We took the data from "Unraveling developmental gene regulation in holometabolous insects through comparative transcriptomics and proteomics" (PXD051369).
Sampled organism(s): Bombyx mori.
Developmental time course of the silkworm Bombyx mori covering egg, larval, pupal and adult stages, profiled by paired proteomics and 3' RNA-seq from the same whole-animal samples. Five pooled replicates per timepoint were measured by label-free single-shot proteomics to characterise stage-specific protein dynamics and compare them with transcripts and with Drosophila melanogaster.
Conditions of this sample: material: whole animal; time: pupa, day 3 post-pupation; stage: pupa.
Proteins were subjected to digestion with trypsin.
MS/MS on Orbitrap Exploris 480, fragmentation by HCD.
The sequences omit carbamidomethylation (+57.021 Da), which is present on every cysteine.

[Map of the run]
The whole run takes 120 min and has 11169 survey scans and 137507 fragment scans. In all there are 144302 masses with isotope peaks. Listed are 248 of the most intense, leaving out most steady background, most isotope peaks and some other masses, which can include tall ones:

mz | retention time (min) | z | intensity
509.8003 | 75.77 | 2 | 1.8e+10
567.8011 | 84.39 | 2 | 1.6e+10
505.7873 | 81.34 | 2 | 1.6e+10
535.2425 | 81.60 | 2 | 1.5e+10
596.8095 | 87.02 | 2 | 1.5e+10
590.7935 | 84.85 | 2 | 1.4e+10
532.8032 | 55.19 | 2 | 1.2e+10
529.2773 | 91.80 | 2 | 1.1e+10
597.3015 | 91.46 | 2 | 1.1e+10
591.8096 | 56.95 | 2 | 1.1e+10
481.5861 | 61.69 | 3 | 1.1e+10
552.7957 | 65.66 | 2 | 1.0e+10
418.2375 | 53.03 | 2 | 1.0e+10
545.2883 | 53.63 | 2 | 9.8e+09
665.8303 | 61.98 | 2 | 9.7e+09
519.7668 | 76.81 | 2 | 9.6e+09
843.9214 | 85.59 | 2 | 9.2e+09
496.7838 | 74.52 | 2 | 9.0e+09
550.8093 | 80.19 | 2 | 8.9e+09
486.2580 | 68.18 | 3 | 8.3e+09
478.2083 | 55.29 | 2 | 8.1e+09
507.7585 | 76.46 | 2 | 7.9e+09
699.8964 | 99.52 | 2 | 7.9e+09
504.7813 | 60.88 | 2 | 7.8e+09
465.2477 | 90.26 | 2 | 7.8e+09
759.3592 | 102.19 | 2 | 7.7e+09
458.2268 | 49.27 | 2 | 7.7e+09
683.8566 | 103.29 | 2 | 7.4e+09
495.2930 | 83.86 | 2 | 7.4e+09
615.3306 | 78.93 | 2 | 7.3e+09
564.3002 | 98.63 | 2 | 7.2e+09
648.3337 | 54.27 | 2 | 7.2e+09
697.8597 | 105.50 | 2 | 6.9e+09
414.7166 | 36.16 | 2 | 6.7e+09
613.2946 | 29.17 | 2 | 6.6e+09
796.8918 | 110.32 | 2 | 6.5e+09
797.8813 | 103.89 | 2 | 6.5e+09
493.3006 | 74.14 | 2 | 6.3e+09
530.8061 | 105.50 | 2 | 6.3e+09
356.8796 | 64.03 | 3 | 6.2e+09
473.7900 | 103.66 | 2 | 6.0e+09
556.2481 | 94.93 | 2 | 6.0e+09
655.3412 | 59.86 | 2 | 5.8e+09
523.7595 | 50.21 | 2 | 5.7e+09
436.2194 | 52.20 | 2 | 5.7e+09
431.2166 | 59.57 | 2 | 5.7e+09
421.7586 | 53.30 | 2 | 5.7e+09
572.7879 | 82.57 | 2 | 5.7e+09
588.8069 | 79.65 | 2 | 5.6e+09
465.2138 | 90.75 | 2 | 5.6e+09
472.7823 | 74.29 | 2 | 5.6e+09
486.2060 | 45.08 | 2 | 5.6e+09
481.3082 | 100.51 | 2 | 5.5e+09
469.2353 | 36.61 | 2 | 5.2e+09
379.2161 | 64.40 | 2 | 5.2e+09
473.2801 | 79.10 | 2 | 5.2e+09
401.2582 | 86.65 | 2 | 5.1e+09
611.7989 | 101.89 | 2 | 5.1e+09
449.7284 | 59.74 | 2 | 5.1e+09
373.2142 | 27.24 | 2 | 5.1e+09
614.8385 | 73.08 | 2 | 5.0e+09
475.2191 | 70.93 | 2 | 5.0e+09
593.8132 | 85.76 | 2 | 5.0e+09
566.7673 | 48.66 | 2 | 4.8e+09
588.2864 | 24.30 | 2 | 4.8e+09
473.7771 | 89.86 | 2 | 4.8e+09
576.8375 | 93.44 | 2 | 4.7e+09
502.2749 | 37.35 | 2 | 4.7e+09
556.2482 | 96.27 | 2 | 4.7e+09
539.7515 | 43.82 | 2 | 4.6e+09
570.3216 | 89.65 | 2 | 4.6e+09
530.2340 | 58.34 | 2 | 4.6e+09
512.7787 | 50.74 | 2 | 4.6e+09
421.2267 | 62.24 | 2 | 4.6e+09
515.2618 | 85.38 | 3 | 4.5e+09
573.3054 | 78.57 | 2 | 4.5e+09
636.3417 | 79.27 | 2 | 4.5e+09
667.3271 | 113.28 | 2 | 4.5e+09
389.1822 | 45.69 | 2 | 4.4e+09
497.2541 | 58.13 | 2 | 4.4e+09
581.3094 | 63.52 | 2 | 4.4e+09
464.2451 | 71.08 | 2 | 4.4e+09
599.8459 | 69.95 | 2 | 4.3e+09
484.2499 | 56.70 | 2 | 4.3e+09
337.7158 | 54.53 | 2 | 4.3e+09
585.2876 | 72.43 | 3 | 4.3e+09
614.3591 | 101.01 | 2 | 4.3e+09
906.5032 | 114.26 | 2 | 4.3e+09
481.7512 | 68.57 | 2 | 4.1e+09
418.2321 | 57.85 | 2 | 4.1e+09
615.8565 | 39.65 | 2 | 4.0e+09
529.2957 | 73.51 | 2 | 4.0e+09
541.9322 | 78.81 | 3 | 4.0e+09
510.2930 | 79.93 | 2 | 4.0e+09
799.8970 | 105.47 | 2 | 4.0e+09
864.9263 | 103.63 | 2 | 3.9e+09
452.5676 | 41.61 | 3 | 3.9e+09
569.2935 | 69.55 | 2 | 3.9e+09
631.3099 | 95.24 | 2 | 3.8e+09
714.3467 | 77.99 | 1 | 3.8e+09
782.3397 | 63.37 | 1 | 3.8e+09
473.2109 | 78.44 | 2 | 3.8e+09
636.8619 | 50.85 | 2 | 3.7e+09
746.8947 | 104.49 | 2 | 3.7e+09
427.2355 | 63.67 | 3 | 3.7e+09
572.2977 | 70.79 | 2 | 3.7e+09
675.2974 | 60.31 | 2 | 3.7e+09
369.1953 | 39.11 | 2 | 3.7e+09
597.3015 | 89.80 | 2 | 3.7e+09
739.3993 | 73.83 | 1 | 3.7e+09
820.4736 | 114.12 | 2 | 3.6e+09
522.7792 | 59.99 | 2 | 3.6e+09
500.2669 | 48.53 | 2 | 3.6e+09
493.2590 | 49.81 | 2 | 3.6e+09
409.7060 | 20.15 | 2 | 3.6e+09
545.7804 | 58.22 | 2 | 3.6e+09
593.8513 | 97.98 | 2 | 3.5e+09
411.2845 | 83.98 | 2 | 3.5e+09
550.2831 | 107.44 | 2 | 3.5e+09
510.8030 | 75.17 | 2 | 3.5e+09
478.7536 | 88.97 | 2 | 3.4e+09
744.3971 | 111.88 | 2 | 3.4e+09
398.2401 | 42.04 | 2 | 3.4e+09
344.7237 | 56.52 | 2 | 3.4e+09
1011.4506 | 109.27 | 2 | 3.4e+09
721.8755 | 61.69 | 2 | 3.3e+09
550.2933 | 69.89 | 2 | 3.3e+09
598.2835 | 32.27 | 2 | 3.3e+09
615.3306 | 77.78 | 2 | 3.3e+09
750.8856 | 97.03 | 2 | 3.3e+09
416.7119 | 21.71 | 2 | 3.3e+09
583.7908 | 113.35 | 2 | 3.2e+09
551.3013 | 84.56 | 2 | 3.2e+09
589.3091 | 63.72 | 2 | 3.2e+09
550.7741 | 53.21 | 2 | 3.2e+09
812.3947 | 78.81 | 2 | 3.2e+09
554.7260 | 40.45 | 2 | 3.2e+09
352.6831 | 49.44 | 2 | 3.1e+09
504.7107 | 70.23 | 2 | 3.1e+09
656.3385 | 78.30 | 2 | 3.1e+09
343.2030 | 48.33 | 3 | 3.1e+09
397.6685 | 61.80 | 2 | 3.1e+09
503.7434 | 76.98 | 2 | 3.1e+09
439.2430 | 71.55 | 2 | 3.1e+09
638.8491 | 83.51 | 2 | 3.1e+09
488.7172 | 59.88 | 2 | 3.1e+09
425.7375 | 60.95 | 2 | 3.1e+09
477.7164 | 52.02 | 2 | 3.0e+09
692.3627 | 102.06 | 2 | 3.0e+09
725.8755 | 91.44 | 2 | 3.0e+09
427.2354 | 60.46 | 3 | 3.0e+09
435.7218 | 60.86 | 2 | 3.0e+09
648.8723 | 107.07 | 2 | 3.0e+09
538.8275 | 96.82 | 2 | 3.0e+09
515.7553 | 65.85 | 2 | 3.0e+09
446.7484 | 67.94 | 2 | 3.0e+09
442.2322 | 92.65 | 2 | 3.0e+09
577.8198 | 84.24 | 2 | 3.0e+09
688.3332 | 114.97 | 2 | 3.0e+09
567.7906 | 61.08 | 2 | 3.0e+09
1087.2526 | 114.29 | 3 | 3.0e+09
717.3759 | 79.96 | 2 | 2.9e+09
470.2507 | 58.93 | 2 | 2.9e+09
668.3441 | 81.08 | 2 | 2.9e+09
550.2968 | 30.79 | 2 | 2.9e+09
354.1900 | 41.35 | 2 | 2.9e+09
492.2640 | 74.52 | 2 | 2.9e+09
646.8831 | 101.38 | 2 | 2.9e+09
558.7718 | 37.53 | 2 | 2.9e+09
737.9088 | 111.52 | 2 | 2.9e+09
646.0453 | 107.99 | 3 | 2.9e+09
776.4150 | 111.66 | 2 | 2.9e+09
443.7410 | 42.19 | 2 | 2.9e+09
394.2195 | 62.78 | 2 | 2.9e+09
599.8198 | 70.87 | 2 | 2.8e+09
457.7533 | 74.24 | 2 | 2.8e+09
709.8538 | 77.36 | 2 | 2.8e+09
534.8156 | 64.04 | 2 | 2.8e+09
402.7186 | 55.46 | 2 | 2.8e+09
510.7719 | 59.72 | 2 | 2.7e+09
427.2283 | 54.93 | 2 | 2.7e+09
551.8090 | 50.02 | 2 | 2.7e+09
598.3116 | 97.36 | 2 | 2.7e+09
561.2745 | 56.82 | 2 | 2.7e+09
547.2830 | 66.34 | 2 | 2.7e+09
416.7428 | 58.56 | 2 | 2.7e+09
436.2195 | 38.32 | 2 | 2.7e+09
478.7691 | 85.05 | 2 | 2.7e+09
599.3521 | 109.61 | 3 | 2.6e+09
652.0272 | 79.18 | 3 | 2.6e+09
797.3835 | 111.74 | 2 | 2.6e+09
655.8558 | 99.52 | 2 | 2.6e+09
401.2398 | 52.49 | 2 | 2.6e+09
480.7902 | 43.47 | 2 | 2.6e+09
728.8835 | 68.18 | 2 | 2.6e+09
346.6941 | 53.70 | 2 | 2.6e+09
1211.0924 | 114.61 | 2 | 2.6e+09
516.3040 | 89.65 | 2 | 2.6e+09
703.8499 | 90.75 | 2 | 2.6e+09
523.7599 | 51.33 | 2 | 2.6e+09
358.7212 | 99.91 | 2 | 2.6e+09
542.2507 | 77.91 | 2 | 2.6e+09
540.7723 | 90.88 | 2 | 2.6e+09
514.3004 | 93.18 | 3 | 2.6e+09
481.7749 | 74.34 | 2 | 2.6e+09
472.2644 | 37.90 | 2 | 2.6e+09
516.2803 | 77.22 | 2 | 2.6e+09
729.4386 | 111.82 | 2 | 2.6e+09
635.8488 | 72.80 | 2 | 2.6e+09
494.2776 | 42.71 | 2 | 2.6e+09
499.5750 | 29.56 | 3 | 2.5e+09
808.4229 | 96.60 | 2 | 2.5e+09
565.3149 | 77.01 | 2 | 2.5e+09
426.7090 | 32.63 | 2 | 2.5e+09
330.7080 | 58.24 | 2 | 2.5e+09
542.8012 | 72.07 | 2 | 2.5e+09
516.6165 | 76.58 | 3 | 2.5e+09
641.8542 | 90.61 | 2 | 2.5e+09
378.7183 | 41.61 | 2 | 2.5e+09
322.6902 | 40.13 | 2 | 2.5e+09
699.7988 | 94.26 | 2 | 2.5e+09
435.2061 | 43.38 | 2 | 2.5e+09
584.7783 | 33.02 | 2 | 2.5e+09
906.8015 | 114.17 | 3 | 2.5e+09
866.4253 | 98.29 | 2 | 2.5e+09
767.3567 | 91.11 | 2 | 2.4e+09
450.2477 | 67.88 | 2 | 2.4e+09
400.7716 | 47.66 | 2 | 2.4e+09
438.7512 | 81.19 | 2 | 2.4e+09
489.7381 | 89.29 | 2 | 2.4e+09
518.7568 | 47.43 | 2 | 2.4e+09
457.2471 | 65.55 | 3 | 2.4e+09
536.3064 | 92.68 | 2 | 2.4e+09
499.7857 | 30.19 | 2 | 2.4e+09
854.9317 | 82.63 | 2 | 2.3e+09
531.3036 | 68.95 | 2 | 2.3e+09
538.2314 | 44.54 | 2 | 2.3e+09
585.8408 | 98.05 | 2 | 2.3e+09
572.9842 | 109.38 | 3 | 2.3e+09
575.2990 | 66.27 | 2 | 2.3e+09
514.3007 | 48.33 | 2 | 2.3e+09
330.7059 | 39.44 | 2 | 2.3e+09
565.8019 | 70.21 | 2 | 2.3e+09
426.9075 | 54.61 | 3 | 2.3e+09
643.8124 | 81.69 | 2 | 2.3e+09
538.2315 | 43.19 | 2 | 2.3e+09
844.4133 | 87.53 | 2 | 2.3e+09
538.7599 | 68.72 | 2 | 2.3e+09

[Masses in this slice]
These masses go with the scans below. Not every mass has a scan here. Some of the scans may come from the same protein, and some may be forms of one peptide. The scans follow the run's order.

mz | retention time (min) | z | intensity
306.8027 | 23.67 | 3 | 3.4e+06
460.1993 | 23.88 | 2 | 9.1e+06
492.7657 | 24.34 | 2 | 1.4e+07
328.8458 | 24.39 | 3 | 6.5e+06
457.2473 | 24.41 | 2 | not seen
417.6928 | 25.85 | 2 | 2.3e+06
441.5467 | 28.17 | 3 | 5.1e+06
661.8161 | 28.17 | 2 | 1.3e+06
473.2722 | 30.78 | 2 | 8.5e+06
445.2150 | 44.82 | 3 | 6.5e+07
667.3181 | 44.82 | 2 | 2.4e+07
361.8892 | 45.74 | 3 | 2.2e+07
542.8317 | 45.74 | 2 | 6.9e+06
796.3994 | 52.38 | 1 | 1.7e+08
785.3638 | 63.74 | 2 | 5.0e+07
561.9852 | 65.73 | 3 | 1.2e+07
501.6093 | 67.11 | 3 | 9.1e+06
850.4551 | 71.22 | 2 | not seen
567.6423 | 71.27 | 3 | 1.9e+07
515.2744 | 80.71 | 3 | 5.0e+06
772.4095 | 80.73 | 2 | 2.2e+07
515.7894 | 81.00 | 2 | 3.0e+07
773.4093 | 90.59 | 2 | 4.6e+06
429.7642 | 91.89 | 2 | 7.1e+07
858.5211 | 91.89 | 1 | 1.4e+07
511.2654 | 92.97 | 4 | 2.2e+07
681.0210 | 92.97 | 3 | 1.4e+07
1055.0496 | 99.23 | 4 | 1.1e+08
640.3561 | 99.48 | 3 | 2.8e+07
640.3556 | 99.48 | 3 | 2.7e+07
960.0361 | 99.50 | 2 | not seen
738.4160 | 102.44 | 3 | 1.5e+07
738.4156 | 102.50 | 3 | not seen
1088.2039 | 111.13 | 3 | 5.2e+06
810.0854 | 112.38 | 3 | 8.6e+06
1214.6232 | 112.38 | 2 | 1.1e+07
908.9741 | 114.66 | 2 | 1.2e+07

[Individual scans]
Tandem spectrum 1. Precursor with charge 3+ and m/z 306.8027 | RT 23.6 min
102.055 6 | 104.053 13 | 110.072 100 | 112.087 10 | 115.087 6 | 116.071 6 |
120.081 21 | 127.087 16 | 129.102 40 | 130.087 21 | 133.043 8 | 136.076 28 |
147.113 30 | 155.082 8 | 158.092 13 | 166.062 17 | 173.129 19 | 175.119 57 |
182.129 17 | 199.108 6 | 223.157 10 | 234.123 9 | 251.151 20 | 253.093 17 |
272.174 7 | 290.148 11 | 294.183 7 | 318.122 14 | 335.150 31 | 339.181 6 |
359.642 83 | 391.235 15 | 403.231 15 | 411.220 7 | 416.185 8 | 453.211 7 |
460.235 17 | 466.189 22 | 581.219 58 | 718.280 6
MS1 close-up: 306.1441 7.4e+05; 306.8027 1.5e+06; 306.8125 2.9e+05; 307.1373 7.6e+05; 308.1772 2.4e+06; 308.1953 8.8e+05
Fragment ions:
175.12,y1
335.15,y2
466.19,y3
581.22,y4
718.28,y5
359.64,y5²⁺
416.19,y6²⁺
453.21,b4
158.09,y1-NH3
318.12,y2-NH3
173.13,a2
223.16,int(LH-CO)
251.15,int(LH)
253.09,int(HD)
104.05,immonium M
110.07,immonium H
112.09,immonium R-NH3
133.04,immonium C(cam)
ID: SLHDMCR
Posterior probability: 99%
Source protein: UDP-glucose 4-epimerase (101741353, A0A8R2M623)

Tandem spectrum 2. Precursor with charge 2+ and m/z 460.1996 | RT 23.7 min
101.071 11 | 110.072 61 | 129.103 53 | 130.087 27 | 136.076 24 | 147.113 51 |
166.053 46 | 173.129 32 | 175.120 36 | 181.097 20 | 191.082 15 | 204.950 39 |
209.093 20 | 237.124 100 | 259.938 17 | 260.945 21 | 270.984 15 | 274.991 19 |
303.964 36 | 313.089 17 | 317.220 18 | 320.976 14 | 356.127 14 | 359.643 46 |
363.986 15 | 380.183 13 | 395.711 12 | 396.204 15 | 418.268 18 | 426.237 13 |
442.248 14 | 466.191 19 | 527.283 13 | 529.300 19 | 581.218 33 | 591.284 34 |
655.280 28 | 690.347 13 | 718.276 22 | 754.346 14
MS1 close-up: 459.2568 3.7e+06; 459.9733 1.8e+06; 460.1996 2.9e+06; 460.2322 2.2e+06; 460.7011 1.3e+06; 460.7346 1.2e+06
Fragment ions:
175.12,y1
466.19,y3
581.22,y4
718.28,y5
359.64,y5²⁺
173.13,a2
110.07,immonium H
ID: SLHDMCR picked at isotope +1
Posterior probability: 98%
Source protein: UDP-glucose 4-epimerase (101741353, A0A8R2M623)

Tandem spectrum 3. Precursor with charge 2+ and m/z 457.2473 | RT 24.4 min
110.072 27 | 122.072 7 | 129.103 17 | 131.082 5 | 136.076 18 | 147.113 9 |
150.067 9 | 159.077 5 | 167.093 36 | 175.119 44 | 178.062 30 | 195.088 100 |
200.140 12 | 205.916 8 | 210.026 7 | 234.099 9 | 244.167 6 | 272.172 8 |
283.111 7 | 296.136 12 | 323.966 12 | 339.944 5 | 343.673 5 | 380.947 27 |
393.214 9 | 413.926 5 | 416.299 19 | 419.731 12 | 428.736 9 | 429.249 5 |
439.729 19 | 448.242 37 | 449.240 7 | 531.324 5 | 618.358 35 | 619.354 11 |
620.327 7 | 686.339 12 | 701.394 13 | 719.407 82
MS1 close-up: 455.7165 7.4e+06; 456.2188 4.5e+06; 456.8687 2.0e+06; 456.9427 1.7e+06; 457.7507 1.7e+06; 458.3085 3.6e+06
Fragment ions:
175.12,y1
416.30,y3
531.32,y4
618.36,y5
719.41,y6
428.74,y7²⁺
195.09,b2
296.14,b3
701.39,y6-H2O
419.73,y7-H2O²⁺
167.09,a2
448.24,prec-H2O²⁺
110.07,immonium H
ID: GHTSDLKR
Posterior probability: 99%
Source protein: Ferritin (732949, Q1HQ02)

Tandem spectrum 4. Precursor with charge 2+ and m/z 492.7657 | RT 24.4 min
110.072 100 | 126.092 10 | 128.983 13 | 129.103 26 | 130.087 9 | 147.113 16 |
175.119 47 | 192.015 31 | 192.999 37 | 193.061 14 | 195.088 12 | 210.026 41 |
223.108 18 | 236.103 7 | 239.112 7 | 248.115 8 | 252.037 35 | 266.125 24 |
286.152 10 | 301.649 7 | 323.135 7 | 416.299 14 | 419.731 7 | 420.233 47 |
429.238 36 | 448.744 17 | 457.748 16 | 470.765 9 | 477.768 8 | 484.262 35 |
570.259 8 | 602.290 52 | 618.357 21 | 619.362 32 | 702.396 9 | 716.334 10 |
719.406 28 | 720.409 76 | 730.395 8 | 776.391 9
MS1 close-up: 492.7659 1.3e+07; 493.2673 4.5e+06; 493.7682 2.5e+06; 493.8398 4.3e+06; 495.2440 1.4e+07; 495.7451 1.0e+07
Relative to scan 3, the neutral mass is about 71.04 Da heavier. Recurring here: scan 3's y1, y3, y5 and y6. Moved by the same mass: that scan's b2 to 266.13 (b3 here).
Fragment ions:
175.12,y1
416.30,y3
618.36,y5
719.41,y6
266.13,b3
419.73,y7-H2O²⁺
248.12,b3-H2O
110.07,immonium H
ID: AGHTSDLKR
Posterior probability: 98%
Source protein: Ferritin (732949, Q1HQ02)

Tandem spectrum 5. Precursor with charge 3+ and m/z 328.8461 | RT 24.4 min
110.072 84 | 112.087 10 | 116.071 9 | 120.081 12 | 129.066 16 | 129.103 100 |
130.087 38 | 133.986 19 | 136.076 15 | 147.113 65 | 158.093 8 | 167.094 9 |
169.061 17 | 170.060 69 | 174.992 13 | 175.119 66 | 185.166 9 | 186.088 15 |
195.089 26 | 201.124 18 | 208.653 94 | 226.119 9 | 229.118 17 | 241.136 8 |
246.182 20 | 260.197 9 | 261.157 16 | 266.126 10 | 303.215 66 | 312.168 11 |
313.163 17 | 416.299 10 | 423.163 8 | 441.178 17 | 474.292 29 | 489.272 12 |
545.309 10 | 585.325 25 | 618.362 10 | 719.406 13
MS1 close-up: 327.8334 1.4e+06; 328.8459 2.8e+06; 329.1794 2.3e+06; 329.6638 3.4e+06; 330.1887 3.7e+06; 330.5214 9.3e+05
Same neutral mass as scan 4, at another charge and at about the same time. The peaks in common include scan 4's b3, y1, y3, y5 and y6.
Fragment ions:
175.12,y1
303.22,y2
416.30,y3
208.65,y3²⁺
618.36,y5
719.41,y6
129.07,b2
266.13,b3
158.09,y1-NH3
441.18,int(HTSD)
110.07,immonium H
112.09,immonium R-NH3
ID: AGHTSDLKR
Posterior probability: 99%
Source protein: Ferritin (732949, Q1HQ02)

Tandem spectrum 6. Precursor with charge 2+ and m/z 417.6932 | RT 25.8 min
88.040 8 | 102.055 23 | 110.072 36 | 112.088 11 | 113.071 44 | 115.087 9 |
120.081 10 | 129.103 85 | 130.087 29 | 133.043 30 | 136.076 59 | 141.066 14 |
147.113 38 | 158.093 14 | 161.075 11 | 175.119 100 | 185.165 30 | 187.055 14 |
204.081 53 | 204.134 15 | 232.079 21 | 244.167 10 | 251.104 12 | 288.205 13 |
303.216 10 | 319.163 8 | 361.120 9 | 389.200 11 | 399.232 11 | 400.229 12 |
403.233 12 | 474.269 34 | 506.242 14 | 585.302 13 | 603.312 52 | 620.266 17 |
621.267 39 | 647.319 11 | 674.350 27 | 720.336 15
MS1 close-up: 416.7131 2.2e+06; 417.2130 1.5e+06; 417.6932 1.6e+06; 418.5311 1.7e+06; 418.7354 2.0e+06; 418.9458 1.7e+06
Fragment ions:
175.12,y1
403.23,y3
474.27,y4
603.31,y5
674.35,y6
232.08,b2
361.12,b3
158.09,y1-NH3
585.30,y5-H2O
133.04,a1
204.08,a2
88.04,immonium D
102.06,immonium E
112.09,immonium R-NH3
ID: CAEALDR
Posterior probability: 98%
Source protein: UDP-glucose 4-epimerase (101741353, A0A8R2M623)

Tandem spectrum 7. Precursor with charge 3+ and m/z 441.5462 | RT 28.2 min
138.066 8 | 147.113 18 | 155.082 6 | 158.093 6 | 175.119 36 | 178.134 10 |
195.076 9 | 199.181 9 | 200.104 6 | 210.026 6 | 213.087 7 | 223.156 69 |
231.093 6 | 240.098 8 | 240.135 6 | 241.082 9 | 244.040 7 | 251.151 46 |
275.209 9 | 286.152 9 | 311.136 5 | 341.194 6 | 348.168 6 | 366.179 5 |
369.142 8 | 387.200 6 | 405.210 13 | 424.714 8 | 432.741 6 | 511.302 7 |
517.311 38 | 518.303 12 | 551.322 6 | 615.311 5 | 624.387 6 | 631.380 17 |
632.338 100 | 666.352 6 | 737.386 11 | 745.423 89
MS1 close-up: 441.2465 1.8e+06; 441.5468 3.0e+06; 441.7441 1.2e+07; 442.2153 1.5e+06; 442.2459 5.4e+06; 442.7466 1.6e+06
Fragment ions:
147.11,y1
275.21,y2
551.32,y4
666.35,y5
737.39,y6
424.71,y7-NH3²⁺
241.08,b2-H2O
369.14,b3-H2O
ID: EEQAQADFEKK
Posterior probability: 90%
Source protein: CDK5RAP3-like protein (A0A8R2LVJ1)
Probably co-isolated: HLDTLQR/2 at m/z 441.74, with y1 175.12, b2 251.15, b3 366.18, y4 517.31, y5 632.34, y6 745.42

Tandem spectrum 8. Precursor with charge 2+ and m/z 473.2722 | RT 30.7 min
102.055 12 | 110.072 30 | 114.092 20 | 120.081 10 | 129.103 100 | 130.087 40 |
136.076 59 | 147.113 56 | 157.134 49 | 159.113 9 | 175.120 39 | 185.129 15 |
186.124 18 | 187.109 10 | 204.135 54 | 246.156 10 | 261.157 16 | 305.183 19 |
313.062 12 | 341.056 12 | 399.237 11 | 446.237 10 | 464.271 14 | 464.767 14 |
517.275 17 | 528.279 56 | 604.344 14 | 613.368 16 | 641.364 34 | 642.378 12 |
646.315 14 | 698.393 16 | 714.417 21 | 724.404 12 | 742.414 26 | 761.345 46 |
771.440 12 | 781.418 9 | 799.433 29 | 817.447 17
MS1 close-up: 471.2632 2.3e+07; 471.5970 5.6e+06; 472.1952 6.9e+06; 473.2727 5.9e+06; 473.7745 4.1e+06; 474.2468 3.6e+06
Fragment ions:
147.11,y1
204.14,y2
305.18,y3
399.24,b3
528.28,b4
641.36,b5
742.41,b6
799.43,b7
129.10,y1-H2O
130.09,y1-NH3
186.12,y2-H2O
187.11,y2-NH3
724.40,b6-H2O
781.42,b7-H2O
613.37,a5
714.42,a6
771.44,a7
464.27,prec-H2O²⁺
102.06,immonium E
ID: RIEELTGK
Posterior probability: 99%
Source protein: UDP-glucose 4-epimerase (101741353, A0A8R2M623)
Probably co-isolated: ALDEAAEAR/2 at m/z 473.24, with y1 175.12, b2 185.13, y2 246.16, y4 446.24, y5 517.28, y6 646.32, y7 761.35

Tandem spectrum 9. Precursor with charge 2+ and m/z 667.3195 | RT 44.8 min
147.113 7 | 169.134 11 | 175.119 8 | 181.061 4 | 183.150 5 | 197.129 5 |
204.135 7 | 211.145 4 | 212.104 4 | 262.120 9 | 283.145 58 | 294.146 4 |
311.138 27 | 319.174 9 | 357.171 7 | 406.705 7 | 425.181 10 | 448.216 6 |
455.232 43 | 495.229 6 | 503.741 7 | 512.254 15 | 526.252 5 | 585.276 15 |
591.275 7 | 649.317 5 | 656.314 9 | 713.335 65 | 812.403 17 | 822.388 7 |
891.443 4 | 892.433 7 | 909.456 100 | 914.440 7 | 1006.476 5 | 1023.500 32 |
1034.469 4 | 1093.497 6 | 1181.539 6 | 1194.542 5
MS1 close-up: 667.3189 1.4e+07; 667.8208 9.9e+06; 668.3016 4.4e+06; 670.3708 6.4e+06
Fragment ions:
175.12,y1
319.17,y3
448.22,y4
585.28,y5
656.31,y6
713.34,y7
357.17,y7²⁺
812.40,y8
406.71,y8²⁺
909.46,y9
455.23,y9²⁺
1023.50,y10
512.25,y10²⁺
311.14,b2
425.18,b3
891.44,y9-H2O
892.43,y9-NH3
1006.48,y10-NH3
503.74,y10-NH3²⁺
283.15,a2
169.13,int(PV-CO)
197.13,int(PV)
212.10,int(NP)
262.12,int(FN)
ID: YFNPVGAHESGR
Posterior probability: 99%
Source protein: UDP-glucose 4-epimerase (101741353, A0A8R2M623)

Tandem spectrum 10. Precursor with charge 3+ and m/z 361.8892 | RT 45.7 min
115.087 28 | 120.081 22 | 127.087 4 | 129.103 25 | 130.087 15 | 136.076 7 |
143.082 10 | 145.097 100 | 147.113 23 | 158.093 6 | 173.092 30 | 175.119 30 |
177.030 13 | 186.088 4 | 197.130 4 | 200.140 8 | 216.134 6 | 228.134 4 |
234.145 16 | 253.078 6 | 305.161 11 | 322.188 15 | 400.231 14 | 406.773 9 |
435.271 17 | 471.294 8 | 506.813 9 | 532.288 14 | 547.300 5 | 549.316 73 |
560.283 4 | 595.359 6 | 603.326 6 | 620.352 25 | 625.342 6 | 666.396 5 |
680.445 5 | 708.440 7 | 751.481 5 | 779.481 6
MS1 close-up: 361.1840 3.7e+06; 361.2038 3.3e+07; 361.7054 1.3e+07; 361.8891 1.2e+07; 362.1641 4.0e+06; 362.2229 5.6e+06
Fragment ions:
147.11,y1
234.15,y2
406.77,y7²⁺
471.29,y8²⁺
506.81,y9²⁺
143.08,b2
129.10,y1-H2O
130.09,y1-NH3
216.13,y2-H2O
620.35,b6-H2O
115.09,a2
ID: AAELRPVLSK
Posterior probability: 99%
Source protein: CDK5RAP3-like protein (A0A8R2LVJ1)

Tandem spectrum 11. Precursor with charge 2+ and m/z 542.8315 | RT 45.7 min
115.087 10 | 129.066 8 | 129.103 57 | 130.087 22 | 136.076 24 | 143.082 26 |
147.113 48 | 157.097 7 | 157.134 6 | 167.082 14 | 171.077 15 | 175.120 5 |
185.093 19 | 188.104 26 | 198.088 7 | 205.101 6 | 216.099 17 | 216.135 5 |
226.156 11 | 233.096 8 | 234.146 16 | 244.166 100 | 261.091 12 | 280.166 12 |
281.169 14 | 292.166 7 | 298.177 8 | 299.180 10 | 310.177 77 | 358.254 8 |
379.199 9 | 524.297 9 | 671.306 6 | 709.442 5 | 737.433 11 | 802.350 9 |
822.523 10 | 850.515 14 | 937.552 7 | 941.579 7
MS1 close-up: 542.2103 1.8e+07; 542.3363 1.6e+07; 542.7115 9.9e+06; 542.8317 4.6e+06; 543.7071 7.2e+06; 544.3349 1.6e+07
Fragment ions:
147.11,y1
234.15,y2
941.58,y8
143.08,b2
737.43,b7
850.52,b8
937.55,b9
129.10,y1-H2O
130.09,y1-NH3
216.14,y2-H2O
115.09,a2
709.44,a7
822.52,a8
ID: AAELRPVLSK picked at isotope +1
Posterior probability: 80%
Source protein: CDK5RAP3-like protein (A0A8R2LVJ1), if the peptide is right

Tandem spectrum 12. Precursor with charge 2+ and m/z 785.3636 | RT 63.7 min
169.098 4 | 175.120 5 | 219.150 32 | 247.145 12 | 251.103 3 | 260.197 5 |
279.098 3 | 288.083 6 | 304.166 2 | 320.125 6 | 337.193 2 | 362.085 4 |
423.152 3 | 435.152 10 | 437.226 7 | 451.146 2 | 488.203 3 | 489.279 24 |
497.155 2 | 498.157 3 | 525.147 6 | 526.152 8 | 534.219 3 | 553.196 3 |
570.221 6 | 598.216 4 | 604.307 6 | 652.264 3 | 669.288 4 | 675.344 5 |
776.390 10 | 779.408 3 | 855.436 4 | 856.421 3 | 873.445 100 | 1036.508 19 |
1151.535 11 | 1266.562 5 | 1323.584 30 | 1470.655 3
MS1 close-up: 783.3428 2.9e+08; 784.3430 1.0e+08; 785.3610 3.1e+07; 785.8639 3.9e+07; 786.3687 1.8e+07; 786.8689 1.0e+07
Fragment ions:
175.12,y1
489.28,y5
604.31,y6
675.34,y7
776.39,y8
873.45,y9
437.23,y9²⁺
1036.51,y10
1151.54,y11
1266.56,y12
1323.58,y13
1470.66,y14
247.15,b2
304.17,b3
534.22,b5
855.44,y9-H2O
856.42,y9-NH3
219.15,a2
251.10,int(DY-CO)
279.10,int(DY)
288.08,int(GDD)
320.13,int(FGD)
435.15,int(FGDD)
451.15,int(GDDY)
ID: VFGDDYPTADGTGVR
Posterior probability: 99%
Source protein: UDP-glucose 4-epimerase (101741353, A0A8R2M623)

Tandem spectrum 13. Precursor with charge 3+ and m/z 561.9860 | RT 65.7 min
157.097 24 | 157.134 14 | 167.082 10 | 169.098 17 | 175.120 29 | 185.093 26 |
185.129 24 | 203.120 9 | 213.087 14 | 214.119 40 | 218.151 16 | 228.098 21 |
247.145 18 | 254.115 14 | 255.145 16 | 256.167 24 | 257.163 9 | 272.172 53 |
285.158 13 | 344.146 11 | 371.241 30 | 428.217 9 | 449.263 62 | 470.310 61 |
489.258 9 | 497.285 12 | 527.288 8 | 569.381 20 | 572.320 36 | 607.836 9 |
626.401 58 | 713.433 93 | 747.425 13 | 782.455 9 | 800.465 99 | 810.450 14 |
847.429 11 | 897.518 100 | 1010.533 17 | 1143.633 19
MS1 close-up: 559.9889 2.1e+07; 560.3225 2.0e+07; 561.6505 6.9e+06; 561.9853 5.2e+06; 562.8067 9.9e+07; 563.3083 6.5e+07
Fragment ions:
497.29,y4
747.43,y6
1143.63,y10
572.32,y10²⁺
607.84,y11²⁺
214.12,b3
285.16,b4
257.16,a4
ID: AAAALAAPDLAHLHNVK picked at isotope +1
Posterior probability: 90%
Source protein: CDK5RAP3-like protein (A0A8R2LVJ1)

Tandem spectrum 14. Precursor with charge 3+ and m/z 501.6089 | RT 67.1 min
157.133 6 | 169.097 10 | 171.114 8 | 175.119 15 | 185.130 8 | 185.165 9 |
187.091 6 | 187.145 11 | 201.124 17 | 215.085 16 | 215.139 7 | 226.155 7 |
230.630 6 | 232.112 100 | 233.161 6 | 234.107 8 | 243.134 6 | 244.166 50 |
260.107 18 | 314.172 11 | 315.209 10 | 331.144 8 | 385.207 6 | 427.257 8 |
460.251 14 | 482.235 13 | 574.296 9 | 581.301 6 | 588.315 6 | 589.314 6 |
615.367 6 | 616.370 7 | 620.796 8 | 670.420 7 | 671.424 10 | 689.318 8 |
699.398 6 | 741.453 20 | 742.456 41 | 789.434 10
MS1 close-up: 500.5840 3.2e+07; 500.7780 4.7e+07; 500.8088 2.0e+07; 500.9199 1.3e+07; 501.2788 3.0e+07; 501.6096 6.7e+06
Fragment ions:
175.12,y1
460.25,y4
230.63,y4²⁺
574.30,y5
689.32,y6
699.40,b7
169.10,b2-NH3
ID: GKDALTLLDNPSTR picked at isotope +2
Posterior probability: 85%
Source protein: CDK5RAP3-like protein (A0A8R2LVJ1)

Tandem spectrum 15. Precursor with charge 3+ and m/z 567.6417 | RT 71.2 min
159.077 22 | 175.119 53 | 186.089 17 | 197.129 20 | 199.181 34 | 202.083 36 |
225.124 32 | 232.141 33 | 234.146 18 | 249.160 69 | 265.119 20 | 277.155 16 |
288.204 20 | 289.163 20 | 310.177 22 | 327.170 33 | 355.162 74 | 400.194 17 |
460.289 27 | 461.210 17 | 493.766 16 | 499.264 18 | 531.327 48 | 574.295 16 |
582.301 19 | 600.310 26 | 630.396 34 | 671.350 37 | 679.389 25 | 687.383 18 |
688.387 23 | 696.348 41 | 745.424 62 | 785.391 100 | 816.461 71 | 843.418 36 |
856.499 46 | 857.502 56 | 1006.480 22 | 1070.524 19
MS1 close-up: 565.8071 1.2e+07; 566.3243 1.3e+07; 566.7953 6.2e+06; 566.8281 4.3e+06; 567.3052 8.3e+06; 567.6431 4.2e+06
Fragment ions:
175.12,y1
460.29,y4
531.33,y5
630.40,y6
745.42,y7
816.46,y8
400.19,b4
499.26,b5
600.31,b6
671.35,b7
785.39,b8
1070.52,b11
582.30,b6-H2O
327.17,b7-H2O²⁺
186.09,int(AN)
ID: RAGDVTANVADVALATR picked at isotope +1
Posterior probability: 99%
Source protein: UDP-glucose 4-epimerase (101741353, A0A8R2M623)

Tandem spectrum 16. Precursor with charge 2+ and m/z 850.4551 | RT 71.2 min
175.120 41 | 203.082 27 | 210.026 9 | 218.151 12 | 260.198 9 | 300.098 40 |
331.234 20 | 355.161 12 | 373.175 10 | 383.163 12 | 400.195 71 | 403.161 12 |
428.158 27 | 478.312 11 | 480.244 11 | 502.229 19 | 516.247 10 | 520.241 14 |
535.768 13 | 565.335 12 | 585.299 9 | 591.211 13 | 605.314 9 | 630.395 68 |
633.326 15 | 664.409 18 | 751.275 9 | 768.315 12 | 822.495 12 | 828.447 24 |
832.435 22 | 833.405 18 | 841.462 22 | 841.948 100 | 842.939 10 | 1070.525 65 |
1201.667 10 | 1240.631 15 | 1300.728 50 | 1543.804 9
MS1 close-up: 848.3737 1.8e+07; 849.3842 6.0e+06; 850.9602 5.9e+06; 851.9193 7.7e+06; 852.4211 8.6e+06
Fragment ions:
175.12,y1
630.40,y6
1201.67,y12
1300.73,y13
1543.80,y16
400.20,b4
1070.53,b11
535.77,b11²⁺
585.30,b12²⁺
1240.63,b13
383.16,b4-NH3
841.46,prec-H2O²⁺
841.95,prec-NH3²⁺
373.18,int(GDVT)
ID: RAGDVTANVADVALATR
Posterior probability: 90%
Source protein: UDP-glucose 4-epimerase (101741353, A0A8R2M623)

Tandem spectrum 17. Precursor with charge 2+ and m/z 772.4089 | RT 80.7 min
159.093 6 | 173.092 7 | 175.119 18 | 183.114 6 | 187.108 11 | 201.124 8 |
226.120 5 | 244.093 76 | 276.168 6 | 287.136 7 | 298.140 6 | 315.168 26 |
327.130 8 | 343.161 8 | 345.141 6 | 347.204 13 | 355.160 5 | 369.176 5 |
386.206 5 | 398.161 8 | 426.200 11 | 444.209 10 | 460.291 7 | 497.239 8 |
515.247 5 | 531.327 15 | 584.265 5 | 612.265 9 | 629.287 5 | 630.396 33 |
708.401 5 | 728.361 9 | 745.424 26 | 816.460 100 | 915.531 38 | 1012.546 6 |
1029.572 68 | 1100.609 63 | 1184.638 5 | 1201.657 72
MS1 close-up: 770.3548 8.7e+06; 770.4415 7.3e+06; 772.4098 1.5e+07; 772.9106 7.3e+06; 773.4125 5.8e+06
Compared with scan 16, the neutral mass is about 156.09 Da lighter. The peaks in common include scan 16's y1, y6 and y12.
Fragment ions:
175.12,y1
276.17,y2
347.20,y3
460.29,y4
531.33,y5
630.40,y6
745.42,y7
816.46,y8
915.53,y9
1029.57,y10
1100.61,y11
1201.66,y12
244.09,b3
343.16,b4
444.21,b5
515.25,b6
629.29,b7
728.36,b8
1012.55,y10-NH3
1184.64,y12-NH3
426.20,b5-H2O
497.24,b6-H2O
612.27,b7-NH3
315.17,a4
173.09,int(TA)
183.11,int(VT-H2O)
201.12,int(VT)
287.14,int(TAN)
386.21,int(VTAN)
ID: AGDVTANVADVALATR
Posterior probability: 99%
Source protein: UDP-glucose 4-epimerase (101741353, A0A8R2M623)

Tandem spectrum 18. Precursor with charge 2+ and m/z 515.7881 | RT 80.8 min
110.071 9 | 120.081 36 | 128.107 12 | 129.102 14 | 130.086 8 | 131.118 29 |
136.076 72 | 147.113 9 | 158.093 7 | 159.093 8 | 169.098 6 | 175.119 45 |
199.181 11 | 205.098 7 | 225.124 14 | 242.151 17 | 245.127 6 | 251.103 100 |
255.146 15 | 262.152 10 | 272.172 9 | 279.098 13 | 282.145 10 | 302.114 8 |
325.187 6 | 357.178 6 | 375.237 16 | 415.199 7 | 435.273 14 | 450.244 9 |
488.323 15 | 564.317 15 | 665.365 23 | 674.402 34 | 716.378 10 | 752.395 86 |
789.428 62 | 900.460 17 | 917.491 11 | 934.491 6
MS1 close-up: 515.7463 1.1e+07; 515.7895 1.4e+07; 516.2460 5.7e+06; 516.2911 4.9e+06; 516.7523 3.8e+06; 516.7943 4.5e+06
Fragment ions:
175.12,y1
262.15,y2
375.24,y3
488.32,y4
674.40,y5
789.43,y6
917.49,y7
242.15,b2
357.18,b3
158.09,y1-NH3
245.13,y2-NH3
900.46,y7-NH3
450.24,y7-H2O²⁺
225.12,b2-NH3
752.40,b6-NH3
302.11,int(DW)
415.20,int(DWL)
159.09,immonium W
ID: LQDWLISR
Posterior probability: 99%
Source protein: CDK5RAP3-like protein (A0A8R2LVJ1)

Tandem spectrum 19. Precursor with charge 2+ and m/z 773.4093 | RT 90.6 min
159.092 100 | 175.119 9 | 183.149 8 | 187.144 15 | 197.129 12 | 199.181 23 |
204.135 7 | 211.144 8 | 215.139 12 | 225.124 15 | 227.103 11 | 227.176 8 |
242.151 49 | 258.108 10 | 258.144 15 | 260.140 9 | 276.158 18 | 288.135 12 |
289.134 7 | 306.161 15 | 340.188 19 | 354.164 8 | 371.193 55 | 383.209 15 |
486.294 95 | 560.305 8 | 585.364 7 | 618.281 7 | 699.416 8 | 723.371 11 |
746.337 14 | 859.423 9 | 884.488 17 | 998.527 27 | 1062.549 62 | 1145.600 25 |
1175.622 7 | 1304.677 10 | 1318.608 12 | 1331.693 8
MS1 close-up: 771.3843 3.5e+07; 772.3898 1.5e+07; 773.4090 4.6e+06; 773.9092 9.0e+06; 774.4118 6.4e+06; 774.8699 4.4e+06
Fragment ions:
204.14,y2
560.31,y5
723.37,y6
1062.55,y9
1304.68,y11
242.15,b2
371.19,b3
225.12,b2-NH3
354.16,b3-NH3
340.19,int(ELP)
618.28,int(PEIYD)
746.34,int(PEIYDQ)
ID: LQELPEIYDQIGK
Posterior probability: 90%
Source protein: CDK5RAP3-like protein (A0A8R2LVJ1)
Probably co-isolated: ITWFNGQNVPIEK/2 at m/z 773.41, with b2 215.14, y2 276.16, y4 486.29, y5 585.36, y8 884.49, y9 998.53, y10 1145.60

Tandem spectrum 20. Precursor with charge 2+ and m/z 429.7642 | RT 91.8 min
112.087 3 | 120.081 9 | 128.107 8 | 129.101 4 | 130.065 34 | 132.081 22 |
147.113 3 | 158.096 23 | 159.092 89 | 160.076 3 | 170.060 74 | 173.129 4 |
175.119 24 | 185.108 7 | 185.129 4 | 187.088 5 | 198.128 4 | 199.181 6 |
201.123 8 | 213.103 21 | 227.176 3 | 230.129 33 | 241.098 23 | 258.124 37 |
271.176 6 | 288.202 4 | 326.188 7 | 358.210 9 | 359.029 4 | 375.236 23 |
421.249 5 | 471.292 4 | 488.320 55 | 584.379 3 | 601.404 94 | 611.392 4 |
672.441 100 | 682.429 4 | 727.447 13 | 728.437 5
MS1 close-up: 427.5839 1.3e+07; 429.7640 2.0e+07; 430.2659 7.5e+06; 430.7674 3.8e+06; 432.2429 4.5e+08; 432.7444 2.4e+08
Fragment ions:
175.12,y1
288.20,y2
375.24,y3
488.32,y4
601.40,y5
672.44,y6
258.12,b2
271.18,y2-NH3
358.21,y3-NH3
471.29,y4-NH3
584.38,y5-NH3
230.13,a2
421.25,prec-NH3²⁺
173.13,int(IS-CO)
185.13,int(AI)
199.18,int(II-CO)
201.12,int(IS)
227.18,int(II)
112.09,immonium R-NH3
159.09,immonium W
ID: WAIISLR
Posterior probability: 99%
Source protein: UDP-glucose 4-epimerase (101741353, A0A8R2M623)

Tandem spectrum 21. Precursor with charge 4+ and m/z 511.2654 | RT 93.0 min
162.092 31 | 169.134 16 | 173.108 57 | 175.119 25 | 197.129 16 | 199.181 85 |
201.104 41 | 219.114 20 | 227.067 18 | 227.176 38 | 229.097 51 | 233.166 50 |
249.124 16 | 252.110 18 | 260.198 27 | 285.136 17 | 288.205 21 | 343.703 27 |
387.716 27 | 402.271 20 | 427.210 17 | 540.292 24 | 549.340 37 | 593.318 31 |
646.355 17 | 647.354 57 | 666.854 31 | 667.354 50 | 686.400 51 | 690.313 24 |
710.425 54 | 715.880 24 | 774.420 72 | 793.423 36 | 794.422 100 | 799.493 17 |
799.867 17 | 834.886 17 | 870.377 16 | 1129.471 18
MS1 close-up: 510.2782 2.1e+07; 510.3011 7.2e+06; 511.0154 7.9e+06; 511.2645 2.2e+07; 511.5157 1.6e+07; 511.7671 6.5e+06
Fragment ions:
260.20,y2
402.27,y4
549.34,y5
686.40,y6
343.70,y6²⁺
233.17,a2
ID: IFENHNIDCVIHFAALK picked at isotope +1
Posterior probability: 90%
Source protein: UDP-glucose 4-epimerase (101741353, A0A8R2M623)

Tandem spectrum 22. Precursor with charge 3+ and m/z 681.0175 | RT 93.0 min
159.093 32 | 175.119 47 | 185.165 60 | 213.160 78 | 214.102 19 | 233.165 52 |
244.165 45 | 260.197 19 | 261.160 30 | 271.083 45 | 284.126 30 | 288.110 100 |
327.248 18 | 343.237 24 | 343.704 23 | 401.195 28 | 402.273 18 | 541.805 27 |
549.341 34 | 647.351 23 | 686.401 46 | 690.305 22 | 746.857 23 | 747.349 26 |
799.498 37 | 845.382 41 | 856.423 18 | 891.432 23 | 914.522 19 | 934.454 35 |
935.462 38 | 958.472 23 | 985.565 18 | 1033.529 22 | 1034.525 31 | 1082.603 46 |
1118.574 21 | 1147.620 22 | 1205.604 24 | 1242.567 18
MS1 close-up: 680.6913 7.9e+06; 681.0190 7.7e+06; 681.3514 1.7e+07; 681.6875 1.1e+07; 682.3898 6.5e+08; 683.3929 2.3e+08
Fragment ions:
260.20,y2
402.27,y4
549.34,y5
686.40,y6
343.70,y6²⁺
261.16,b2
1242.57,b10
746.86,b12²⁺
891.43,b15²⁺
233.17,a2
ID: IFENHNIDCVIHFAALK
Posterior probability: 90%
Source protein: UDP-glucose 4-epimerase (101741353, A0A8R2M623)

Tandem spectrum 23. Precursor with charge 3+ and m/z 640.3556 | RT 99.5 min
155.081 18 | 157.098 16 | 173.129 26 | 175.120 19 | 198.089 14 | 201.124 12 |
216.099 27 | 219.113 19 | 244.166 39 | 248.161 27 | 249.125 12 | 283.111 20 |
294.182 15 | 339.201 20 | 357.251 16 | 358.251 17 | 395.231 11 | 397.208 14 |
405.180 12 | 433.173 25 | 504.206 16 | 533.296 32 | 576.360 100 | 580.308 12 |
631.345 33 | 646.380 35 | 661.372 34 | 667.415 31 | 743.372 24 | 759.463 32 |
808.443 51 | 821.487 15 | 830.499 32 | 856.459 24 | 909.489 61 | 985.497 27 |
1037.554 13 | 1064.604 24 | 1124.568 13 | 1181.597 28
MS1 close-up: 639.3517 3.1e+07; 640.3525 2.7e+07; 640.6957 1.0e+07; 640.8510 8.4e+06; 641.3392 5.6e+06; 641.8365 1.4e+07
Fragment ions:
248.16,y2
395.23,y3
580.31,y5
743.37,y6
856.46,y7
985.50,y8
201.12,b2
667.42,b6
821.49,b8
661.37,b12-H2O²⁺
173.13,a2
339.20,int(PLQ)
397.21,int(PGIE)
ID: SLKPLQPGIELYNAFTK
Posterior probability: 90%
Source protein: CDK5RAP3-like protein (A0A8R2LVJ1)

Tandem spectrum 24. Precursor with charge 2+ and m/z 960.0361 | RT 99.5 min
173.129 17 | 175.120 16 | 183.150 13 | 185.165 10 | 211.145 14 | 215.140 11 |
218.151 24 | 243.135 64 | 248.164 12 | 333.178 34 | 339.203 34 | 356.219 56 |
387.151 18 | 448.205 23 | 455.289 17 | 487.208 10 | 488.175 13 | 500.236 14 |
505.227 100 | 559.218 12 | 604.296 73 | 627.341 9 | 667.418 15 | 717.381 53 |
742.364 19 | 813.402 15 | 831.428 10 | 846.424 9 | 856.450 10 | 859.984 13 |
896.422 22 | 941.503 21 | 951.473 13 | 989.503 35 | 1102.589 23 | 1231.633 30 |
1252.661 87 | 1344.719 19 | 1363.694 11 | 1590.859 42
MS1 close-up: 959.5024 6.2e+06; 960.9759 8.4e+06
Same neutral mass as scan 23, in a different charge state and at about the same time. Recurring here: that scan's b6, y2 and y7.
Fragment ions:
248.16,y2
856.45,y7
1252.66,y11
1590.86,y14
859.98,y15²⁺
667.42,b6
1363.69,y12-NH3
173.13,a2
ID: SLKPLQPGIELYNAFTK
Posterior probability: 90%
Source protein: CDK5RAP3-like protein (A0A8R2LVJ1)
Probably co-isolated: QFNDALELGTIVNASGDR/2 at m/z 960.48, with y1 175.12, y10 989.50, y11 1102.59, y12 1231.63, y13 1344.72

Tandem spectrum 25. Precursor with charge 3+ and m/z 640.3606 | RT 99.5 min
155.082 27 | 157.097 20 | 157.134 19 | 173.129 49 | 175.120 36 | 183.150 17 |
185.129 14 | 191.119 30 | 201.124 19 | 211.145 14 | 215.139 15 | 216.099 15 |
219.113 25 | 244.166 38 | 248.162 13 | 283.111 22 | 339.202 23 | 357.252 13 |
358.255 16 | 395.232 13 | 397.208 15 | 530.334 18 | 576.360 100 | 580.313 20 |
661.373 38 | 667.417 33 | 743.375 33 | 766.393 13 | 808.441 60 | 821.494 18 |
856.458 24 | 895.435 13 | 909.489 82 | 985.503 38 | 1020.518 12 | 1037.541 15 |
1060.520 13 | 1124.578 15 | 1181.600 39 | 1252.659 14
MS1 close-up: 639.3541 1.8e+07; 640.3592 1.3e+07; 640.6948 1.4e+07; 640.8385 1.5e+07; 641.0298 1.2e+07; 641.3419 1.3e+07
The same neutral mass as scan 24, in a different charge state and at about the same time. Shared peaks include that scan's b6, y2, y7 and y11.
Fragment ions:
248.16,y2
395.23,y3
580.31,y5
743.38,y6
856.46,y7
985.50,y8
1252.66,y11
201.12,b2
667.42,b6
821.49,b8
661.37,b12-H2O²⁺
173.13,a2
339.20,int(PLQ)
397.21,int(PGIE)
ID: SLKPLQPGIELYNAFTK
Posterior probability: 99%
Source protein: CDK5RAP3-like protein (A0A8R2LVJ1)

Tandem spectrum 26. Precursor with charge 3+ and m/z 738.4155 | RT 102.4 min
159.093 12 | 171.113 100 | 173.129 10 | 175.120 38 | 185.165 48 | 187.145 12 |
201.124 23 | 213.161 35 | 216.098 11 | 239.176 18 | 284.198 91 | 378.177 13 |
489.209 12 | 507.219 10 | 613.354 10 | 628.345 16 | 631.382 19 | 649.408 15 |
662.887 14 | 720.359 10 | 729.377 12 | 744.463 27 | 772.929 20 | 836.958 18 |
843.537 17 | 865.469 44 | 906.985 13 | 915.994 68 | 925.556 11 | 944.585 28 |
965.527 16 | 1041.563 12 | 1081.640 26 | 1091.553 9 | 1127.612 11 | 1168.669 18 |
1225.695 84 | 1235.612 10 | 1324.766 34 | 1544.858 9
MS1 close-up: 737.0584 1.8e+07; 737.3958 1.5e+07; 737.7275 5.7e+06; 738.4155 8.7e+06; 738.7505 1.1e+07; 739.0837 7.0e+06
Fragment ions:
175.12,y1
631.38,y5
744.46,y6
843.54,y7
944.59,y8
1081.64,y9
1168.67,y10
1225.70,y11
613.35,y11²⁺
1324.77,y12
662.89,y12²⁺
1544.86,y14
772.93,y14²⁺
836.96,y16²⁺
865.47,y17²⁺
915.99,y18²⁺
965.53,y19²⁺
171.11,b2
284.20,b3
906.99,y18-H2O²⁺
173.13,int(VT-CO)
185.17,int(VL-CO)
201.12,int(VT)
213.16,int(VL)
216.10,int(TGG)
ID: AVLVTGGAGYVGSHTVITLLER
Posterior probability: 99%
Source protein: UDP-glucose 4-epimerase (101741353, A0A8R2M623)

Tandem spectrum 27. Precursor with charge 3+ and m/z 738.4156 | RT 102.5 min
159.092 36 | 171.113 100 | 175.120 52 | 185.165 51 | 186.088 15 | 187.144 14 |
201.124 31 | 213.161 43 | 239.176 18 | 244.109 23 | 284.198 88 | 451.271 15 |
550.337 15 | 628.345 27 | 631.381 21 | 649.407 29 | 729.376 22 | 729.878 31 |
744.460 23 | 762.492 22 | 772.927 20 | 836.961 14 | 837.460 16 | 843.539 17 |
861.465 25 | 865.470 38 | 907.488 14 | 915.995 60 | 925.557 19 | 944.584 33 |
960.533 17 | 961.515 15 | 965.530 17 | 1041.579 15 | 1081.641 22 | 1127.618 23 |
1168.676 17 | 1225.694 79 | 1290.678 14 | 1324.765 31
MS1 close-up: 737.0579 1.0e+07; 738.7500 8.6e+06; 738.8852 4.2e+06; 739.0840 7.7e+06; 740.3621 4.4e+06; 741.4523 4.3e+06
Same precursor as scan 26 and at about the same time. Recurring here: scan 26's y10, y11, y12, y14²⁺, y16²⁺, y17²⁺, y18²⁺ and y19²⁺.
Fragment ions:
175.12,y1
631.38,y5
744.46,y6
843.54,y7
944.58,y8
1081.64,y9
1168.68,y10
1225.69,y11
1324.77,y12
772.93,y14²⁺
836.96,y16²⁺
865.47,y17²⁺
916.00,y18²⁺
965.53,y19²⁺
171.11,b2
284.20,b3
907.49,y18-NH3²⁺
185.17,int(VL-CO)
186.09,int(GGA)
201.12,int(VT)
213.16,int(VL)
451.27,int(HTVI)
837.46,y16²⁺ iso1
ID: AVLVTGGAGYVGSHTVITLLER
Posterior probability: 99%
Source protein: UDP-glucose 4-epimerase (101741353, A0A8R2M623)

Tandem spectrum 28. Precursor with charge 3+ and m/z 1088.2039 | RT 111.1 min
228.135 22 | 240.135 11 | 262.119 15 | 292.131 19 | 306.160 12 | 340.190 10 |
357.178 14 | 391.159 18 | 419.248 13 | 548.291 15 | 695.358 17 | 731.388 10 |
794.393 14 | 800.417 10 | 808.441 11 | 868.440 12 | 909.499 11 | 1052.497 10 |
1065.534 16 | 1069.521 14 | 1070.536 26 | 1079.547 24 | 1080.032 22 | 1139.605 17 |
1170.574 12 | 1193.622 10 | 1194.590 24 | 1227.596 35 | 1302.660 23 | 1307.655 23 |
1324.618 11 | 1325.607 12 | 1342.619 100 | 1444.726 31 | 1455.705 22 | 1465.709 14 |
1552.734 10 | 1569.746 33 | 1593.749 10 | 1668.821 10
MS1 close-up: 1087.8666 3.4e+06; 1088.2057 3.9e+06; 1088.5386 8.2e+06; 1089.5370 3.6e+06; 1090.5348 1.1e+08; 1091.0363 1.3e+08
Fragment ions:
306.16,y2
419.25,y3
548.29,y4
695.36,y5
808.44,y6
909.50,y7
1069.52,y8
1170.57,y9
1227.60,y10
1342.62,y11
1455.71,y12
1569.75,y13
1668.82,y14
228.14,b3
357.18,b4
800.42,b8
1139.61,b11
1302.66,b12
1465.71,b13
1052.50,y8-NH3
1324.62,y11-H2O
1325.61,y11-NH3
1552.73,y13-NH3
292.13,int(YQ)
340.19,int(PLE)
ID: AVGESVEKPLEYYQVNIN[Deamidated]GTCTLFEIMR picked at isotope +1
Posterior probability: 90%
Source protein: UDP-glucose 4-epimerase (101741353, A0A8R2M623)

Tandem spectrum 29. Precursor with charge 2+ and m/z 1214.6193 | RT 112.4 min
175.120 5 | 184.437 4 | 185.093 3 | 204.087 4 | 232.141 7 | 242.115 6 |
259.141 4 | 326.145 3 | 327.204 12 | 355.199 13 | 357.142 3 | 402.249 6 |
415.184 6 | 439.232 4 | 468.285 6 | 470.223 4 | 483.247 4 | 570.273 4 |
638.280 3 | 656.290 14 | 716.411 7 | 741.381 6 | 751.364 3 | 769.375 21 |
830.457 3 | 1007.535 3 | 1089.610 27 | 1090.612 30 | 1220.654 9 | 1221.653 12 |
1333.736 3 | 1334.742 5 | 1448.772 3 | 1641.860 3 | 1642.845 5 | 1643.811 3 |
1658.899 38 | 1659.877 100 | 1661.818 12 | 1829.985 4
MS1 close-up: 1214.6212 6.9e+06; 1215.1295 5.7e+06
Fragment ions:
175.12,y1
232.14,y2
402.25,y4
716.41,y7
1089.61,y10
1220.65,y11
1333.74,y12
1448.77,y13
1659.88,y15
1829.99,y17
1007.54,y19²⁺
415.18,b4
656.29,b7
769.38,b8
1641.86,y15-H2O
1642.85,y15-NH3
638.28,b7-H2O
751.36,b8-H2O
741.38,a8
185.09,int(PS)
242.12,int(PSG)
327.20,int(VAVG)
355.20,int(PSGI)
357.14,int(DPSG)
1090.61,y10 iso1
1221.65,y11 iso1
ID: IGEDPSGIPNN[Deamidated]LMPYISQVAVGR
Posterior probability: 90%
Runners-up: IGEDPSGIPN[Deamidated]NLMPYISQVAVGR (prob. 5%)
Source protein: UDP-glucose 4-epimerase (101741353, A0A8R2M623)

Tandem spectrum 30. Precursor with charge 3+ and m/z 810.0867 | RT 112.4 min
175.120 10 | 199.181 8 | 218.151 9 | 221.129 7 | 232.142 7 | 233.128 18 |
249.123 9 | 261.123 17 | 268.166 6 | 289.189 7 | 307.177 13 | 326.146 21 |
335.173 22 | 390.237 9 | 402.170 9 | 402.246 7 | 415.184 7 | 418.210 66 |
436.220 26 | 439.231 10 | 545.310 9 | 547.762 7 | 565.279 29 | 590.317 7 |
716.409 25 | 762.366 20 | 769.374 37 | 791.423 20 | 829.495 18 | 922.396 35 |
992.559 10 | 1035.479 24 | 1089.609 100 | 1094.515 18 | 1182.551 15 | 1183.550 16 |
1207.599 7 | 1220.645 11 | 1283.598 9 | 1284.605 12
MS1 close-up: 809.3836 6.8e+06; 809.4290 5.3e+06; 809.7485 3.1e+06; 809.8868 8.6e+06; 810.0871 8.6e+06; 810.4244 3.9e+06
Fragment ions:
175.12,y1
232.14,y2
402.25,y4
716.41,y7
829.50,y8
992.56,y9
1089.61,y10
545.31,y10²⁺
1220.65,y11
415.18,b4
769.37,b8
1094.52,b11
1207.60,b12
268.17,int(GIP)
326.15,int(PNN)
439.23,int(IPNN)
ID: IGEDPSGIPNNLMPYISQVAVGR picked at isotope +1
Posterior probability: 99%
Source protein: UDP-glucose 4-epimerase (101741353, A0A8R2M623)

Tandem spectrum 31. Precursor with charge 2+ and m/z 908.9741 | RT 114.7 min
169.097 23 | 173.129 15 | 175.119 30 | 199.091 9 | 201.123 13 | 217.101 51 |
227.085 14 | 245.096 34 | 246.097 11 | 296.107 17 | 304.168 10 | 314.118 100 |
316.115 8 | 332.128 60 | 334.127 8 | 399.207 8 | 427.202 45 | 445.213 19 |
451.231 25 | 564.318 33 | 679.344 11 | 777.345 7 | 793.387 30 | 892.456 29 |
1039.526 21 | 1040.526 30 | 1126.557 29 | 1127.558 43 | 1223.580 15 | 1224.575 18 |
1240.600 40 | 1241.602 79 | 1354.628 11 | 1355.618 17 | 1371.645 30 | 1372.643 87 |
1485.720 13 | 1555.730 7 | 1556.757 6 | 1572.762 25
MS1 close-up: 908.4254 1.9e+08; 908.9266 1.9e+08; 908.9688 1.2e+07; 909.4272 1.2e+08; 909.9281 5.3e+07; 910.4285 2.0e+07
Fragment ions:
201.12,a2
ID: DLSLAVYLFDEYLQK
Posterior probability: 35%
Source protein: Ferritin (732949, Q1HQ02), if the peptide is right

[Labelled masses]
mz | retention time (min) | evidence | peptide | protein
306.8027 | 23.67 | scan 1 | SLHDMCR | UDP-glucose 4-epimerase (A0A8R2M623)
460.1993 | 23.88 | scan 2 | SLHDMCR picked at isotope +1 | UDP-glucose 4-epimerase (A0A8R2M623)
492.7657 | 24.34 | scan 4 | AGHTSDLKR | Ferritin (Q1HQ02)
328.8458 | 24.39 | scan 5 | AGHTSDLKR | Ferritin (Q1HQ02)
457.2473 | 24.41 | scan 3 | GHTSDLKR | Ferritin (Q1HQ02)
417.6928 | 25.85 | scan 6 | CAEALDR | UDP-glucose 4-epimerase (A0A8R2M623)
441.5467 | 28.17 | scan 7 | EEQAQADFEKK | CDK5RAP3-like protein (A0A8R2LVJ1)
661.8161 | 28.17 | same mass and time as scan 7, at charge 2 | EEQAQADFEKK | CDK5RAP3-like protein (A0A8R2LVJ1)
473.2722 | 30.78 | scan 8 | RIEELTGK | UDP-glucose 4-epimerase (A0A8R2M623)
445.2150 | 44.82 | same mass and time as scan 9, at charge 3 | YFNPVGAHESGR | UDP-glucose 4-epimerase (A0A8R2M623)
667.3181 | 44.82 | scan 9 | YFNPVGAHESGR | UDP-glucose 4-epimerase (A0A8R2M623)
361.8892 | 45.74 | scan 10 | AAELRPVLSK | CDK5RAP3-like protein (A0A8R2LVJ1)
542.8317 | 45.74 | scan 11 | AAELRPVLSK picked at isotope +1 (uncertain) | CDK5RAP3-like protein (A0A8R2LVJ1), if the peptide is right
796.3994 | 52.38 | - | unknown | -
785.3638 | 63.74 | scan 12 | VFGDDYPTADGTGVR | UDP-glucose 4-epimerase (A0A8R2M623)
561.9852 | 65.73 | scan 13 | AAAALAAPDLAHLHNVK picked at isotope +1 | CDK5RAP3-like protein (A0A8R2LVJ1)
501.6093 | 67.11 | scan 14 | GKDALTLLDNPSTR picked at isotope +2 | CDK5RAP3-like protein (A0A8R2LVJ1)
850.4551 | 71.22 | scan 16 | RAGDVTANVADVALATR | UDP-glucose 4-epimerase (A0A8R2M623)
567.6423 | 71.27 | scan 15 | RAGDVTANVADVALATR picked at isotope +1 | UDP-glucose 4-epimerase (A0A8R2M623)
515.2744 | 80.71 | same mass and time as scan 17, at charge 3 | AGDVTANVADVALATR | UDP-glucose 4-epimerase (A0A8R2M623)
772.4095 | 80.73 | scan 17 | AGDVTANVADVALATR | UDP-glucose 4-epimerase (A0A8R2M623)
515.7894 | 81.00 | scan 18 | LQDWLISR | CDK5RAP3-like protein (A0A8R2LVJ1)
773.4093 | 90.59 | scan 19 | LQELPEIYDQIGK | CDK5RAP3-like protein (A0A8R2LVJ1)
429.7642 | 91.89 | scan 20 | WAIISLR | UDP-glucose 4-epimerase (A0A8R2M623)
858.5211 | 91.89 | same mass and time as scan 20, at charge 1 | WAIISLR | UDP-glucose 4-epimerase (A0A8R2M623)
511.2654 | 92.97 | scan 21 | IFENHNIDCVIHFAALK picked at isotope +1 | UDP-glucose 4-epimerase (A0A8R2M623)
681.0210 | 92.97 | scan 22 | IFENHNIDCVIHFAALK | UDP-glucose 4-epimerase (A0A8R2M623)
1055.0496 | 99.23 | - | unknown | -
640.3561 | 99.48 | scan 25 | SLKPLQPGIELYNAFTK | CDK5RAP3-like protein (A0A8R2LVJ1)
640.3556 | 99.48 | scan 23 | SLKPLQPGIELYNAFTK | CDK5RAP3-like protein (A0A8R2LVJ1)
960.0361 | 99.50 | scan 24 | SLKPLQPGIELYNAFTK | CDK5RAP3-like protein (A0A8R2LVJ1)
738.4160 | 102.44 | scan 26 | AVLVTGGAGYVGSHTVITLLER | UDP-glucose 4-epimerase (A0A8R2M623)
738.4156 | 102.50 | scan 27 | AVLVTGGAGYVGSHTVITLLER | UDP-glucose 4-epimerase (A0A8R2M623)
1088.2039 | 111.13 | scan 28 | AVGESVEKPLEYYQVNIN[Deamidated]GTCTLFEIMR picked at isotope +1 | UDP-glucose 4-epimerase (A0A8R2M623)
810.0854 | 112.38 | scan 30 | IGEDPSGIPNNLMPYISQVAVGR picked at isotope +1 | UDP-glucose 4-epimerase (A0A8R2M623)
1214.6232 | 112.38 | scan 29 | IGEDPSGIPNN[Deamidated]LMPYISQVAVGR (site uncertain) | UDP-glucose 4-epimerase (A0A8R2M623)
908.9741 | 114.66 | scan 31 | DLSLAVYLFDEYLQK (only a guess) | Ferritin (Q1HQ02), if the peptide is right

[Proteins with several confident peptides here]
- Scans 1, 2, 6, 8, 9, 12, 15, 16, 17, 20, 21, 22, 26, 27, 28, 29 and 30: 12 peptides of UDP-glucose 4-epimerase (101741353, A0A8R2M623). These scans cover residues 9-30, 62-69, 80-131, 190-231, 237-251, 314-330 and 339-345 of its 361 residues.
- Scans 3, 4 and 5: 2 peptides of Ferritin (732949, Q1HQ02). These scans cover residues 196-204 of its 229 residues. Scan 31 may belong here too.
- Scans 7, 10, 13, 14, 18, 19, 23, 24 and 25: 7 peptides of CDK5RAP3-like protein (A0A8R2LVJ1). These scans cover residues 15-22, 135-145, 182-211, 343-356, 410-426 and 467-476 of its 510 residues. Scan 11 may belong here too.